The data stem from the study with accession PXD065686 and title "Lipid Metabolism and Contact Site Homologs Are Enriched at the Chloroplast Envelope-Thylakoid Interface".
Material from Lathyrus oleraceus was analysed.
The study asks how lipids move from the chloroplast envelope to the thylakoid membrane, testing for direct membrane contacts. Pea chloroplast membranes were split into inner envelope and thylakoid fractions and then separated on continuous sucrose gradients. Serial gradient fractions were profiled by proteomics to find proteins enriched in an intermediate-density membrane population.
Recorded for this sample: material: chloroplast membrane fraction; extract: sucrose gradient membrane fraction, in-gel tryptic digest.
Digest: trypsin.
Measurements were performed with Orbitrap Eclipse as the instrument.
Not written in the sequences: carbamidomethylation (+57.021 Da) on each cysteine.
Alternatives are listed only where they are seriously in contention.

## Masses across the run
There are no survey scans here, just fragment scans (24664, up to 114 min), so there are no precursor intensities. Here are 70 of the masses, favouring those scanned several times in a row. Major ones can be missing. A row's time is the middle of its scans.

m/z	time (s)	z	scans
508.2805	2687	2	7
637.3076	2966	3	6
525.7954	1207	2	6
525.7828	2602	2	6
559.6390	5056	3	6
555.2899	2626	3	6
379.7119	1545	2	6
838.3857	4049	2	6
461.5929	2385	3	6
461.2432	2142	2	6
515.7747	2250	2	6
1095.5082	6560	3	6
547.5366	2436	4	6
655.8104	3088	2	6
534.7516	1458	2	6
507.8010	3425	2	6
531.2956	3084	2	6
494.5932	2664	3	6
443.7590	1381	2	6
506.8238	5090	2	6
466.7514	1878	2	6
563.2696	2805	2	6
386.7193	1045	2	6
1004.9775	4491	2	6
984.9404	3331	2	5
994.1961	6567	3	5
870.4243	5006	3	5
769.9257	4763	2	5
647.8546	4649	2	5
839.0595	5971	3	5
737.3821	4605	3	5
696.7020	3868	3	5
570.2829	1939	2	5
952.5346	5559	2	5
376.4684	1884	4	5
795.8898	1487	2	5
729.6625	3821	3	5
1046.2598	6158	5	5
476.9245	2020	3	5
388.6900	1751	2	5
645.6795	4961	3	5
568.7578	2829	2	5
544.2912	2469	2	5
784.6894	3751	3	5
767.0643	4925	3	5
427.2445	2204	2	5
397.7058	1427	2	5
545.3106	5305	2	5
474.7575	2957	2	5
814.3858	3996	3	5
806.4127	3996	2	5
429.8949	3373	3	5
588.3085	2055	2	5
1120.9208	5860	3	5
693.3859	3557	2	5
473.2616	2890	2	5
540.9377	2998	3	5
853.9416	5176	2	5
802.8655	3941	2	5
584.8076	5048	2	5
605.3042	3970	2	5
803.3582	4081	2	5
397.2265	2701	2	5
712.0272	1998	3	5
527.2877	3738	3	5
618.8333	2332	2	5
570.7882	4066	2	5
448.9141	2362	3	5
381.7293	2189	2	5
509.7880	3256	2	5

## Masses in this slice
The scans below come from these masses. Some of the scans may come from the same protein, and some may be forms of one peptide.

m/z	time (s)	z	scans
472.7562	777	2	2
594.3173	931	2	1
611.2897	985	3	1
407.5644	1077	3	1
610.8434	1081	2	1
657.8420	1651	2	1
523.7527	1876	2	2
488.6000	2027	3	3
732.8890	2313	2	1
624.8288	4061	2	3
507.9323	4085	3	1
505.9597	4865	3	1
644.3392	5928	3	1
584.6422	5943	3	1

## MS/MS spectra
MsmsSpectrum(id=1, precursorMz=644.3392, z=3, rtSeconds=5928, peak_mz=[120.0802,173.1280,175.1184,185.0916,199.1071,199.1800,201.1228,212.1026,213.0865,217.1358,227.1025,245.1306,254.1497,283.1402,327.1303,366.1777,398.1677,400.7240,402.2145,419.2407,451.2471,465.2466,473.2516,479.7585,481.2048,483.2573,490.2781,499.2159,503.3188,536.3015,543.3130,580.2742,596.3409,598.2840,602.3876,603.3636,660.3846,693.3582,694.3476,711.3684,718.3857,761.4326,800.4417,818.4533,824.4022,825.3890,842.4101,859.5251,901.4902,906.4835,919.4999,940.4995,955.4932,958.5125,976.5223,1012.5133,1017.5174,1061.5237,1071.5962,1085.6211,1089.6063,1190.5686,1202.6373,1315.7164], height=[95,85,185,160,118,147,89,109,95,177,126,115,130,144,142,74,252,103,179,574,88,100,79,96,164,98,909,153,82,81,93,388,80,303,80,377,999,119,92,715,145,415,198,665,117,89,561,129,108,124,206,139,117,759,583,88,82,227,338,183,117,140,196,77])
Candidate: DPNATVIMLGTGTGIAPFR - firm
Protein: Ferredoxin--NADP reductase, leaf isozyme, chloroplastic (PETH, P10933)
Annotated peaks:
  120.0802 imm F
  173.1280 int. TV-CO
  175.1184 y1+
  185.0916 a2+
  201.1228 int. TV
  212.1026 int. PN
  213.0865 b2+
  217.1358 int. IM-CO
  245.1306 int. IM
  283.1402 int. PNA
  327.1303 b3+
  398.1677 b4+
  400.7240 y8-H2O++
  402.2145 y3-NH3+
  419.2407 y3+
  451.2471 y9-H2O++
  473.2516 y4-NH3+
  479.7585 y10-H2O++
  481.2048 b5-H2O+
  483.2573 int. PNATV
  490.2781 y4+
  499.2159 b5+
  536.3015 y11-H2O++
  580.2742 b6-H2O+
  596.3409 int. PNATVI
  598.2840 b6+
  603.3636 y5+
  660.3846 y6+
  693.3582 b7-H2O+
  694.3476 b7-NH3+
  711.3684 b7+
  761.4326 y7+
  800.4417 y8-H2O+
  818.4533 y8+
  824.4022 b8-H2O+
  825.3890 b8-NH3+
  842.4101 b8+
  901.4902 y9-H2O+
  919.4999 y9+
  955.4932 b9+
  958.5125 y10-H2O+
  976.5223 y10+
  1012.5133 b10+
  1071.5962 y11-H2O+
  1089.6063 y11+
  1202.6373 y12-H2O+
  1315.7164 y13-H2O+

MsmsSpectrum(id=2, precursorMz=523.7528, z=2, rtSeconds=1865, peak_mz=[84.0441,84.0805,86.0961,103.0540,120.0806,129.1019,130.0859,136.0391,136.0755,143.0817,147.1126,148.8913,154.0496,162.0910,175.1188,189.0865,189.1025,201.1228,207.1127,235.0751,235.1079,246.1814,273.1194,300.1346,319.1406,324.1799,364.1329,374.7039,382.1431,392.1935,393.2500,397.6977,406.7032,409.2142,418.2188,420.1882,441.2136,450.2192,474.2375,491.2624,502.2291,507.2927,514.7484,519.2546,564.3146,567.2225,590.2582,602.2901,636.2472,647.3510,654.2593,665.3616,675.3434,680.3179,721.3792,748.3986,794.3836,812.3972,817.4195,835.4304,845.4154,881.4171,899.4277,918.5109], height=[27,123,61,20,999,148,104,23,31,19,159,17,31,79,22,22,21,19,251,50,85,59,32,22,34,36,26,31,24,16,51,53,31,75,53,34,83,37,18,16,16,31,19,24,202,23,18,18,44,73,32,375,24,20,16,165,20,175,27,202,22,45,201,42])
Candidate: FSM(ox)TGNFVK - firm
Protein: Plastid-lipid-associated protein 12 (KIW84_066462, A0A9D5A8M4)
Annotated peaks:
  84.0805 imm K-NH3
  120.0806 imm F
  129.1019 y1-H2O+
  130.0859 y1-NH3+
  147.1126 y1+
  207.1127 a2+
  235.0751 int. SM(ox)
  235.1079 b2+
  246.1814 y2+
  273.1194 int. TGN
  319.1406 int. GNF
  324.1799 y6-H2O++
  364.1329 b3-H2O+
  374.7039 y7-CH4SO++
  382.1431 b3+
  393.2500 y3+
  397.6977 y7-H2O++
  406.7032 y7++
  418.2188 y8-CH4SO++
  420.1882 int. TGNF
  441.2136 y8-H2O++
  450.2192 y8++
  507.2927 y4+
  514.7484 precursor-H2O++
  564.3146 y5+
  590.2582 b6-CH4SO+
  636.2472 b6-H2O+
  647.3510 y6-H2O+
  654.2593 b6+
  665.3616 y6+
  748.3986 y7-CH4SO+
  794.3836 y7-H2O+
  812.3972 y7+
  835.4304 y8-CH4SO+
  881.4171 y8-H2O+
  899.4277 y8+

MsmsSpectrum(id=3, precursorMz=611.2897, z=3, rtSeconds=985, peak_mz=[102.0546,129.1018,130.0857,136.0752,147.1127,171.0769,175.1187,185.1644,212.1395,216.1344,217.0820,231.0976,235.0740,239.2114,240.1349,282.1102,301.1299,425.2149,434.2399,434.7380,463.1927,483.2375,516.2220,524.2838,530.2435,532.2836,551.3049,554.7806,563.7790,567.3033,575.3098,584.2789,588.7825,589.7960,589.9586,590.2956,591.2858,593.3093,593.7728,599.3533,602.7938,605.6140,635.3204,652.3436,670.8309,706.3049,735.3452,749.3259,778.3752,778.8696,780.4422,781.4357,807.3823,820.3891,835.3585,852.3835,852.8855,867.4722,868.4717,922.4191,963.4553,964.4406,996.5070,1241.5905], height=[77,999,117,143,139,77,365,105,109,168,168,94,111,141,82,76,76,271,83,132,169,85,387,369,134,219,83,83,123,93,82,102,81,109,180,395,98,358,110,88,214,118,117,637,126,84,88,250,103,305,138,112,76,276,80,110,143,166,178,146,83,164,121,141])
Candidate: not identified
A peptide near this m/z would explain some peaks: KM(ox)SEVDEESKQVSYR/3 at m/z 610.96, with y1+ 175.1187, y3+ 425.2149, y4+ 524.2838, y5+ 652.3436, b6+ 706.3049, y7+ 867.4722, y8+ 996.5070

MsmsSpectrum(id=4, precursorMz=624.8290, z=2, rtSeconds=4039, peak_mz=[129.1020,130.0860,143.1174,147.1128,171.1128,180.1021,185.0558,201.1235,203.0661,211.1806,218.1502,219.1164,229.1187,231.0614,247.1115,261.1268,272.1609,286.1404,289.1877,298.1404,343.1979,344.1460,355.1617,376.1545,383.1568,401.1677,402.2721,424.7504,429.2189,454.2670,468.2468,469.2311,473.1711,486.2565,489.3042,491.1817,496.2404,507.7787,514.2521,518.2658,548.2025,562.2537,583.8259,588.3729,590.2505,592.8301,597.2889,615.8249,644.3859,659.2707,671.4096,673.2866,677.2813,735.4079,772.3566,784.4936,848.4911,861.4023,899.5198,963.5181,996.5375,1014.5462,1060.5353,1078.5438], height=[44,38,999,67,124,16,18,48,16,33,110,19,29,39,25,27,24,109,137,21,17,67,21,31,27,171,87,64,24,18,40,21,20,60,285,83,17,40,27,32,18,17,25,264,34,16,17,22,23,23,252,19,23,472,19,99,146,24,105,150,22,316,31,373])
Candidate: GIDDIM(ox)VSLAAK - firm
Protein: Ferredoxin--NADP reductase, leaf isozyme, chloroplastic (PETH, P10933)
Annotated peaks:
  129.1020 y1-H2O+
  130.0860 y1-NH3+
  143.1174 a2+
  147.1128 y1+
  171.1128 b2+
  201.1235 y2-NH3+
  203.0661 int. DD-CO
  218.1502 y2+
  219.1164 int. M(ox)V-CO
  229.1187 int. ID
  231.0614 int. DD
  247.1115 int. M(ox)V
  261.1268 int. IM(ox)
  272.1609 y3-NH3+
  286.1404 b3+
  289.1877 y3+
  343.1979 int. SLAA
  344.1460 int. IDD
  376.1545 int. DIM(ox)
  383.1568 b4-H2O+
  401.1677 b4+
  402.2721 y4+
  424.7504 y8++
  486.2565 a5+
  489.3042 y5+
  491.1817 int. DDIM(ox)
  496.2404 b5-H2O+
  514.2521 b5+
  588.3729 y6+
  592.8301 precursor-CH4SO++
  597.2889 b6-CH4SO+
  615.8249 precursor-H2O++
  671.4096 y7-CH4SO+
  735.4079 y7+
  784.4936 y8-CH4SO+
  848.4911 y8+
  899.5198 y9-CH4SO+
  963.5181 y9+
  1014.5462 y10-CH4SO+
  1060.5353 y10-H2O+
  1078.5438 y10+

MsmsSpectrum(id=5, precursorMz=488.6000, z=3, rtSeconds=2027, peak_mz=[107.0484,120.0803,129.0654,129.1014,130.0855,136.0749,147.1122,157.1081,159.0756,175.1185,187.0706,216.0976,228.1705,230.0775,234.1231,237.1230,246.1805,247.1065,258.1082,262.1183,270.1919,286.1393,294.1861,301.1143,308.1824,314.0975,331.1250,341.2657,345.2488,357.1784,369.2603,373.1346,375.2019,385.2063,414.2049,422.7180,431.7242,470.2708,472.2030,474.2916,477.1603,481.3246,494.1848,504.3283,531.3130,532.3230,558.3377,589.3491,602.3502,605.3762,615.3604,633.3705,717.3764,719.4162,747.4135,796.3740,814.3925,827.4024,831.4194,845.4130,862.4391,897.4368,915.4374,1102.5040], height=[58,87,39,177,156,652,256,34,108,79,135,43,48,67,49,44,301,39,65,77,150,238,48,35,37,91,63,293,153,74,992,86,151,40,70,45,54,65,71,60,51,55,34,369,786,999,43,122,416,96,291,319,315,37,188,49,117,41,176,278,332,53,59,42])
Candidate: RLVYTNDAGEVVK - firm
Protein: Ferredoxin--NADP reductase, leaf isozyme, chloroplastic (PETH, P10933)
Annotated peaks:
  129.0654 int. AG
  129.1014 y1-H2O+
  130.0855 y1-NH3+
  136.0749 imm Y
  147.1122 y1+
  159.0756 int. DA-CO
  187.0706 int. DA
  216.0976 int. TN
  228.1705 y2-H2O+
  230.0775 int. ND
  246.1805 y2+
  258.1082 int. AGE
  270.1919 b2+
  286.1393 int. GEV
  301.1143 int. NDA
  308.1824 b5-H2O++
  331.1250 int. TND
  341.2657 a3+
  345.2488 y3+
  357.1784 int. AGEV
  369.2603 b3+
  373.1346 int. DAGE
  385.2063 int. GEVV
  422.7180 b7-H2O++
  431.7242 b7++
  474.2916 y4+
  494.1848 int. YTND
  504.3283 a4+
  531.3130 y5+
  532.3230 b4+
  602.3502 y6+
  605.3762 a5+
  615.3604 b5-H2O+
  633.3705 b5+
  717.3764 y7+
  719.4162 a6+
  747.4135 b6+
  814.3925 y8-NH3+
  831.4194 y8+
  845.4130 b7-NH3+
  862.4391 b7+
  915.4374 y9-NH3+
  1102.5040 b10-NH3+

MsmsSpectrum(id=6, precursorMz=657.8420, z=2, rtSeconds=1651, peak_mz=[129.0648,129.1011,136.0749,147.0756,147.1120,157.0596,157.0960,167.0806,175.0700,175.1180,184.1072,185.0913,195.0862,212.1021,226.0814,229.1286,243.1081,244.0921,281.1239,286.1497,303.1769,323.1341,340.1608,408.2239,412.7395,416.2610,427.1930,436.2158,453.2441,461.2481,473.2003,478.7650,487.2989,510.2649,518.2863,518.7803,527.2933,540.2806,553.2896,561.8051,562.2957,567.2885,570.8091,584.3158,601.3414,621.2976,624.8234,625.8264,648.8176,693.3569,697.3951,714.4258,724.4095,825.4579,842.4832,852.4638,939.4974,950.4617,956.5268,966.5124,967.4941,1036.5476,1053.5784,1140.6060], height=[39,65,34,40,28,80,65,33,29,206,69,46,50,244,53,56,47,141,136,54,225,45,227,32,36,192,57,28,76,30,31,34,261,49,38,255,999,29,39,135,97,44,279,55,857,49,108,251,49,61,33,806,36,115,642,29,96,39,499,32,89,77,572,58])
Candidate: SSSPNQLNAIQR - firm
Protein: Plastid-lipid-associated protein 12 (KIW84_066462, A0A9D5A8M4)
Annotated peaks:
  147.0756 a2+
  157.0596 b2-H2O+
  157.0960 int. SP-CO
  167.0806 int. SP-H2O
  175.0700 b2+
  175.1180 y1+
  184.1072 int. PN-CO
  185.0913 int. SP
  212.1021 int. PN
  243.1081 int. NQ
  244.0921 b3-H2O+
  286.1497 y2-NH3+
  303.1769 y2+
  340.1608 int. PNQ
  416.2610 y3+
  427.1930 int. SPNQ
  453.2441 int. PNQL
  473.2003 b5+
  478.7650 y8++
  487.2989 y4+
  518.7803 y9-NH3++
  527.2933 y9++
  561.8051 y10-H2O++
  562.2957 y10-NH3++
  567.2885 int. PNQLN
  570.8091 y10++
  584.3158 y5-NH3+
  601.3414 y5+
  697.3951 y6-NH3+
  714.4258 y6+
  825.4579 y7-NH3+
  842.4832 y7+
  939.4974 y8-NH3+
  956.5268 y8+
  1036.5476 y9-NH3+
  1053.5784 y9+
  1140.6060 y10+

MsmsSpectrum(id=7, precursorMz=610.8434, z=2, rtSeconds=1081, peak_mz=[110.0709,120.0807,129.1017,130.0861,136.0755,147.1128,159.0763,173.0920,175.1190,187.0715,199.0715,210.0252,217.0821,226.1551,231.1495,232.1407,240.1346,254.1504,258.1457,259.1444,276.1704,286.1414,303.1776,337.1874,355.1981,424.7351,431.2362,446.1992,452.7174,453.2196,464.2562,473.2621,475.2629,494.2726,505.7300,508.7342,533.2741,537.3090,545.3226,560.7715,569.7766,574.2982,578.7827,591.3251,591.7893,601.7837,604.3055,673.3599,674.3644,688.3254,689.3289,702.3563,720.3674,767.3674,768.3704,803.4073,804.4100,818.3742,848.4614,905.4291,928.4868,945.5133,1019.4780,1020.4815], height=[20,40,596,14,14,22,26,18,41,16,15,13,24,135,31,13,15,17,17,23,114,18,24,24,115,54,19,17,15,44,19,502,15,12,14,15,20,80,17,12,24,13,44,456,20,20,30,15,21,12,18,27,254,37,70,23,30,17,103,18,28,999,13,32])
Candidate: FKPKEPYVGR - firm
Protein: Ferredoxin--NADP reductase, leaf isozyme, chloroplastic (PETH, P10933)
Annotated peaks:
  120.0807 imm F
  136.0755 imm Y
  175.1190 y1+
  226.1551 int. KP
  232.1407 y2+
  240.1346 int. KE-H2O
  258.1457 int. KE
  259.1444 b2-NH3+
  276.1704 b2+
  337.1874 int. PKE-H2O
  355.1981 int. PKE
  424.7351 y7++
  464.2562 y8-H2O++
  473.2621 y8++
  494.2726 y4+
  537.3090 y9++
  574.2982 y5-NH3+
  591.3251 y5+
  702.3563 y6-H2O+
  720.3674 y6+
  848.4614 y7+
  928.4868 y8-NH3+
  945.5133 y8+

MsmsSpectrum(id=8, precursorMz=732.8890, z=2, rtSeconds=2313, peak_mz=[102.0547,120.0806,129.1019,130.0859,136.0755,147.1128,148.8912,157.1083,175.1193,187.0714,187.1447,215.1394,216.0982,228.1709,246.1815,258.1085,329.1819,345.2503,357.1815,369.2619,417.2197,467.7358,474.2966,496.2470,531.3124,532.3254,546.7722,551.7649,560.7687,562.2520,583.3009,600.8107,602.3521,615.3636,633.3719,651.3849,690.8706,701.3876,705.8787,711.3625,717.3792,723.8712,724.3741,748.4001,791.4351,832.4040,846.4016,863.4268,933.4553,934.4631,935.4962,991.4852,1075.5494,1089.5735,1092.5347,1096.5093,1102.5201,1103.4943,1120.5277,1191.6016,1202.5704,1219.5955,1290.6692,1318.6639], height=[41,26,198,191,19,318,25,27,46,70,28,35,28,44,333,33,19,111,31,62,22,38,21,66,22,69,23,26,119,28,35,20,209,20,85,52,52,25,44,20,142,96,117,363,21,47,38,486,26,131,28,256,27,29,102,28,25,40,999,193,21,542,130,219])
Against scan 5, the neutral mass is about 0.99 Da heavier. The peaks in common include scan 5's b5+, y1+, y2+, y3+, y4+, y5+, y6+ and y7+. Moved by the same mass: that scan's b6+ to 748.4001, b7+ to 863.4268, y8+ to 832.4040.
Candidate: RLVYTN(deam)DAGEVVK - firm
Protein: Ferredoxin--NADP reductase, leaf isozyme, chloroplastic (PETH, P10933)
Annotated peaks:
  102.0547 imm E
  129.1019 y1-H2O+
  130.0859 y1-NH3+
  136.0755 imm Y
  147.1128 y1+
  187.0714 int. DA
  228.1709 y2-H2O+
  246.1815 y2+
  258.1085 int. AGE
  345.2503 y3+
  369.2619 b3+
  467.7358 b8++
  474.2966 y4+
  496.2470 b9++
  531.3124 y5+
  532.3254 b4+
  551.7649 b10-H2O++
  560.7687 b10++
  602.3521 y6+
  615.3636 b5-H2O+
  633.3719 b5+
  717.3792 y7+
  724.3741 precursor-NH3++
  748.4001 b6+
  832.4040 y8+
  846.4016 b7-NH3+
  863.4268 b7+
  933.4553 y9+
  934.4631 b8+
  991.4852 b9+
  1092.5347 a10+
  1096.5093 y10+
  1102.5201 b10-H2O+
  1103.4943 b10-NH3+
  1120.5277 b10+
  1191.6016 a11+
  1202.5704 b11-NH3+
  1219.5955 b11+
  1290.6692 y12-H2O+
  1318.6639 b12+

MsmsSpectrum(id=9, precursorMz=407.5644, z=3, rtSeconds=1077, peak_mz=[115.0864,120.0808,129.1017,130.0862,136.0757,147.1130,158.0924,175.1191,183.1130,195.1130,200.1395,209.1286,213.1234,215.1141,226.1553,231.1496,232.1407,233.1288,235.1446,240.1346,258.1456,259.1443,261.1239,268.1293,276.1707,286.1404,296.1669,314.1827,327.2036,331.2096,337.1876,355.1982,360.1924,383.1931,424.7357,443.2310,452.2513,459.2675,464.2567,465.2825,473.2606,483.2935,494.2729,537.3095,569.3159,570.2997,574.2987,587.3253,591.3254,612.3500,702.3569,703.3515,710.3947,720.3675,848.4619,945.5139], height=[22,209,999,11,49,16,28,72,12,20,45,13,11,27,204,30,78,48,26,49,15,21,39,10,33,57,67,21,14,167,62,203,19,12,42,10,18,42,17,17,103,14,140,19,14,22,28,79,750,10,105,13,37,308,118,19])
Same neutral mass as scan 7, in a different charge state and at about the same time. The peaks in common include scan 7's y4+, y5+, y6+, y7+, y7++, y8+, y8++ and y9++.
Candidate: FKPKEPYVGR - firm
Protein: Ferredoxin--NADP reductase, leaf isozyme, chloroplastic (PETH, P10933)
Annotated peaks:
  120.0808 imm F
  136.0757 imm Y
  158.0924 y1-NH3+
  175.1191 y1+
  215.1141 y2-NH3+
  226.1553 int. KP
  232.1407 y2+
  233.1288 int. PY-CO
  240.1346 int. KE-H2O
  258.1456 int. KE
  259.1443 b2-NH3+
  261.1239 int. PY
  276.1707 b2+
  296.1669 y5++
  314.1827 y3-NH3+
  331.2096 y3+
  337.1876 int. PKE-H2O
  355.1982 int. PKE
  360.1924 int. PYV
  424.7357 y7++
  452.2513 int. PKEP
  464.2567 y8-H2O++
  473.2606 y8++
  483.2935 int. KPKE
  494.2729 y4+
  537.3095 y9++
  574.2987 y5-NH3+
  591.3254 y5+
  612.3500 b5-H2O+
  702.3569 y6-H2O+
  710.3947 b6-NH3+
  720.3675 y6+
  848.4619 y7+
  945.5139 y8+

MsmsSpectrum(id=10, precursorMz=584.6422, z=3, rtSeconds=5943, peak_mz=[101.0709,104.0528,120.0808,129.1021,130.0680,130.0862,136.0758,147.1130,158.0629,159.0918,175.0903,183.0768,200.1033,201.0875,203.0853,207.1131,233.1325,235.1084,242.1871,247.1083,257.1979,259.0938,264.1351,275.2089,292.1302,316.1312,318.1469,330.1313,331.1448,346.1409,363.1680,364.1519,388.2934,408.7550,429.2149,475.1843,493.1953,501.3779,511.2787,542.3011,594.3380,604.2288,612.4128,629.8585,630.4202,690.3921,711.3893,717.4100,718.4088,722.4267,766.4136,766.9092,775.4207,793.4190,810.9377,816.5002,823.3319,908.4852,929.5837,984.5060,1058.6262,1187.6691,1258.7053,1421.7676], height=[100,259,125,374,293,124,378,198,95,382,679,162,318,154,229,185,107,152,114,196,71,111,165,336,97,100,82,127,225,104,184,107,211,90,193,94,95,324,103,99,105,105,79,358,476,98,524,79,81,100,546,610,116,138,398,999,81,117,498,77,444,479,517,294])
Candidate: MAQYAEELWELLKK - firm
Protein: Ferredoxin--NADP reductase, leaf isozyme, chloroplastic (PETH, P10933)
Annotated peaks:
  101.0709 imm Q
  104.0528 imm M
  129.1021 y1-H2O+
  130.0862 y1-NH3+
  136.0758 imm Y
  147.1130 y1+
  159.0918 imm W
  175.0903 a2+
  183.0768 int. AE-H2O
  200.1033 int. AQ
  201.0875 int. AE
  203.0853 b2+
  207.1131 int. YA-CO
  235.1084 int. YA
  242.1871 int. LK
  257.1979 y2-H2O+
  259.0938 int. EE
  264.1351 int. QY-CO
  275.2089 y2+
  292.1302 int. QY
  316.1312 int. WE
  330.1313 int. AEE
  331.1448 b3+
  346.1409 int. YAE-H2O
  363.1680 int. AQY
  364.1519 int. YAE
  388.2934 y3+
  408.7550 y6++
  429.2149 int. ELW
  493.1953 int. YAEE
  501.3779 y4+
  542.3011 int. LWEL
  594.3380 y9++
  612.4128 y5-H2O+
  629.8585 y10++
  630.4202 y5+
  711.3893 y11++
  766.4136 y12-H2O++
  766.9092 y12-NH3++
  775.4207 y12++
  810.9377 y13++
  816.5002 y6+
  823.3319 b7+
  929.5837 y7+
  1058.6262 y8+
  1187.6691 y9+
  1258.7053 y10+
  1421.7676 y11+

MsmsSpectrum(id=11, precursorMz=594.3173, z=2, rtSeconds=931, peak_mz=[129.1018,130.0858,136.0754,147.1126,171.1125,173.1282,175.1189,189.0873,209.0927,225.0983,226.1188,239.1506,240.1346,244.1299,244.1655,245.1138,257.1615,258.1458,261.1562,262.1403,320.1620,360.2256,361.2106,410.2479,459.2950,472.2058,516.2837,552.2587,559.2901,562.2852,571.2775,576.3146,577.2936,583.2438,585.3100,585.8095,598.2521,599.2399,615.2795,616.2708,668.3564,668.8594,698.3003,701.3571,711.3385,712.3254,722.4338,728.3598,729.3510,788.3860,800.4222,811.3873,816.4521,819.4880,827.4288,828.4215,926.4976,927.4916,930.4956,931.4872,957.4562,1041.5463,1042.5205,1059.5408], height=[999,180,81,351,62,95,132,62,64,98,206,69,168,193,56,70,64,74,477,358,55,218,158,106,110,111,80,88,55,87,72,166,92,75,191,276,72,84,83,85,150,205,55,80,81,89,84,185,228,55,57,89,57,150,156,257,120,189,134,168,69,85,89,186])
Candidate: KQDEN(deam)IVVNK - tentative; else KQDENIVVN(deam)K - speculative
The site of the modification is ambiguous.
Protein: Ferredoxin--NADP reductase, leaf isozyme, chloroplastic (PETH, P10933)
Annotated peaks, taking the likeliest candidate:
  129.1018 y1-H2O+
  130.0858 y1-NH3+
  147.1126 y1+
  239.1506 b2-H2O+
  240.1346 b2-NH3+
  244.1299 y2-NH3+
  257.1615 b2+
  261.1562 y2+
  360.2256 y3+
  459.2950 y4+
  585.3100 precursor-H2O++
  585.8095 precursor-NH3++
  598.2521 b5-H2O+
  599.2399 b5-NH3+
  616.2708 b5+
  711.3385 b6-H2O+
  712.3254 b6-NH3+
  729.3510 b6+
  800.4222 a7+
  811.3873 b7-NH3+
  816.4521 y7+
  828.4215 b7+
  927.4916 b8+
  931.4872 y8+
  1041.5463 b9+
  1042.5205 y9-NH3+
  1059.5408 y9+

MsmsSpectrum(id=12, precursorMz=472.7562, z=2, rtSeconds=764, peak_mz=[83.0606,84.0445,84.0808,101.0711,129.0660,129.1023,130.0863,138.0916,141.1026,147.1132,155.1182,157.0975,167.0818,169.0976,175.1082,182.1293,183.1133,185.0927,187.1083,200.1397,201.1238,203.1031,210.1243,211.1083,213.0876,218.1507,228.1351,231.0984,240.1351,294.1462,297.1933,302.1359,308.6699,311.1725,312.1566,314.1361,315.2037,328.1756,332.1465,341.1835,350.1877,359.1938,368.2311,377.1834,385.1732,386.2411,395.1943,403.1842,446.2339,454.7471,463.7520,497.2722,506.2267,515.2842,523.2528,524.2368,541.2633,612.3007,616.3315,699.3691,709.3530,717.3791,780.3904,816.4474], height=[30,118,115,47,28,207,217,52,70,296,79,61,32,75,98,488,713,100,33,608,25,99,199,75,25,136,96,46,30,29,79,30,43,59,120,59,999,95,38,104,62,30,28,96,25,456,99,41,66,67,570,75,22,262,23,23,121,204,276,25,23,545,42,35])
Candidate: QVTTEAPAK - firm
Protein: Ferredoxin--NADP reductase, leaf isozyme, chloroplastic (PETH, P10933)
Annotated peaks:
  84.0445 imm E-H2O
  84.0808 imm K-NH3
  101.0711 a1+
  129.1023 y1-H2O+
  130.0863 y1-NH3+
  141.1026 int. AP-CO
  147.1132 y1+
  169.0976 int. AP
  175.1082 int. TT-CO
  185.0927 int. TT-H2O
  200.1397 a2+
  201.1238 y2-NH3+
  203.1031 int. TT
  210.1243 b2-H2O+
  211.1083 b2-NH3+
  213.0876 int. TE-H2O
  218.1507 y2+
  228.1351 b2+
  231.0984 int. TE
  240.1351 int. APA
  297.1933 y3-H2O+
  302.1359 int. TEA
  308.6699 y6++
  311.1725 b3-H2O+
  312.1566 b3-NH3+
  314.1361 int. TTE-H2O
  315.2037 y3+
  332.1465 int. TTE
  350.1877 y7-H2O++
  359.1938 y7++
  368.2311 y4-H2O+
  386.2411 y4+
  403.1842 int. TTEA
  463.7520 precursor-H2O++
  497.2722 y5-H2O+
  515.2842 y5+
  541.2633 b5-H2O+
  612.3007 b6-H2O+
  616.3315 y6+
  699.3691 y7-H2O+
  709.3530 b7-H2O+
  717.3791 y7+
  780.3904 b8-H2O+
  816.4474 y8+

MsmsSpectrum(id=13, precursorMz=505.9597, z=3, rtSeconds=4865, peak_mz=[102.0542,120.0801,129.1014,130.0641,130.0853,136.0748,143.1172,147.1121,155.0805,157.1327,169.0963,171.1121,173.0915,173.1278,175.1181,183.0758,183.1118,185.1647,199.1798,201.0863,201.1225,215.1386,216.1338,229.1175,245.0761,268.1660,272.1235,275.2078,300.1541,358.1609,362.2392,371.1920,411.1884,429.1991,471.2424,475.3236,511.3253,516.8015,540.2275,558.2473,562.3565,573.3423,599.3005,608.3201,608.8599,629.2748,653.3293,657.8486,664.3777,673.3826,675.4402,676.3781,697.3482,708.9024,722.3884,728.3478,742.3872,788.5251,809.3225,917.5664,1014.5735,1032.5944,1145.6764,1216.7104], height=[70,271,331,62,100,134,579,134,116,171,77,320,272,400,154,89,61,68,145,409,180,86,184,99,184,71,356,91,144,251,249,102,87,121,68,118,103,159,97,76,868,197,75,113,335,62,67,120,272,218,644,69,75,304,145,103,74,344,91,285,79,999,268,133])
Candidate: VAEAIDELISLSKK - firm
Protein: Plastid-lipid-associated protein 12 (KIW84_066462, A0A9D5A8M4)
Annotated peaks:
  102.0542 imm E
  129.1014 y1-H2O+
  130.0853 y1-NH3+
  143.1172 a2+
  147.1121 y1+
  171.1121 b2+
  173.0915 int. AE-CO
  173.1278 int. IS-CO
  183.0758 int. AE-H2O
  183.1118 int. IS-H2O
  201.0863 int. AE
  201.1225 int. IS
  216.1338 int. SK
  229.1175 int. ID
  245.0761 int. DE
  272.1235 int. AEA
  275.2078 y2+
  300.1541 b3+
  358.1609 int. IDE
  362.2392 y3+
  371.1920 b4+
  429.1991 int. EAID
  471.2424 int. IDEL
  475.3236 y4+
  516.8015 y9++
  562.3565 y5+
  573.3423 y10++
  599.3005 b6+
  608.8599 y11++
  664.3777 y12-H2O++
  673.3826 y12++
  675.4402 y6+
  676.3781 b13-H2O++
  708.9024 y13++
  728.3478 b7+
  788.5251 y7+
  917.5664 y8+
  1014.5735 y9-H2O+
  1032.5944 y9+
  1145.6764 y10+
  1216.7104 y11+

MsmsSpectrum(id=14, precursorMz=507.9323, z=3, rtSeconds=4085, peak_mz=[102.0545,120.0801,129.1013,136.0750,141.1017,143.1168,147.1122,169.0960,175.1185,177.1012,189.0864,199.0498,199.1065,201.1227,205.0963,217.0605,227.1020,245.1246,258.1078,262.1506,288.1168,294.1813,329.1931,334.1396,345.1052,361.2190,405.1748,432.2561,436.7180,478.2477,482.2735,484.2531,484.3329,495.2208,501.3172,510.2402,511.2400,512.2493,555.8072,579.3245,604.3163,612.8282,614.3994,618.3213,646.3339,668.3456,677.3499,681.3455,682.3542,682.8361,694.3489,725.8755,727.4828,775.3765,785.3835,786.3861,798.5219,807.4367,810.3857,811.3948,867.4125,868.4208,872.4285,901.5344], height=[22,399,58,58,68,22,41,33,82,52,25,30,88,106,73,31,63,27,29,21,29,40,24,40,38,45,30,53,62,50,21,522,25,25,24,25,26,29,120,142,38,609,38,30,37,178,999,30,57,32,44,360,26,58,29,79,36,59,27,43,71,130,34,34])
Candidate: APENFRLDFAVSR - firm
Protein: Ferredoxin--NADP reductase, leaf isozyme, chloroplastic (PETH, P10933)
Annotated peaks:
  102.0545 imm E
  120.0801 imm F
  141.1017 a2+
  169.0960 b2+
  175.1185 y1+
  199.1065 int. PE-CO
  227.1020 int. PE
  245.1246 y2-NH3+
  262.1506 y2+
  334.1396 int. DFA
  361.2190 y3+
  432.2561 y4+
  482.2735 y8++
  484.2531 y12+++
  555.8072 y9++
  579.3245 y5+
  604.3163 y10-NH3++
  612.8282 y10++
  668.3456 y11-H2O++
  677.3499 y11++
  694.3489 y6+
  725.8755 y12++
  807.4367 y7+

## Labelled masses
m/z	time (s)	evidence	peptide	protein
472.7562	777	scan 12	QVTTEAPAK	PETH
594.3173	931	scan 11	KQDEN(deam)IVVNK (site uncertain)	PETH
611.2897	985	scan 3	unknown	-
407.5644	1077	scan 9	FKPKEPYVGR	PETH
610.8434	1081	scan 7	FKPKEPYVGR	PETH
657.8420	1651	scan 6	SSSPNQLNAIQR	Plastid-lipid-associated protein 12 (A0A9D5A8M4)
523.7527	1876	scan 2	FSM(ox)TGNFVK	Plastid-lipid-associated protein 12 (A0A9D5A8M4)
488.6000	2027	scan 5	RLVYTNDAGEVVK	PETH
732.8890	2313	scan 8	RLVYTN(deam)DAGEVVK	PETH
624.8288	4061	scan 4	GIDDIM(ox)VSLAAK	PETH
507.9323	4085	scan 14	APENFRLDFAVSR	PETH
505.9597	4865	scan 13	VAEAIDELISLSKK	Plastid-lipid-associated protein 12 (A0A9D5A8M4)
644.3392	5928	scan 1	DPNATVIMLGTGTGIAPFR	PETH
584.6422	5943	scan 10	MAQYAEELWELLKK	PETH

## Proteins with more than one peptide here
- Scans 1, 4, 5, 7, 8, 9, 10, 11, 12 and 14: 8 peptides of Ferredoxin--NADP reductase, leaf isozyme, chloroplastic (PETH, P10933). These scans cover residues 53-61, 68-87, 163-175, 206-224, 269-281, 297-310 and 326-337 of its 360 residues.
- Scans 2, 6 and 13: 3 peptides of Plastid-lipid-associated protein 12 (KIW84_066462, A0A9D5A8M4). These scans cover residues 62-73, 242-255 and 313-321 of its 382 residues.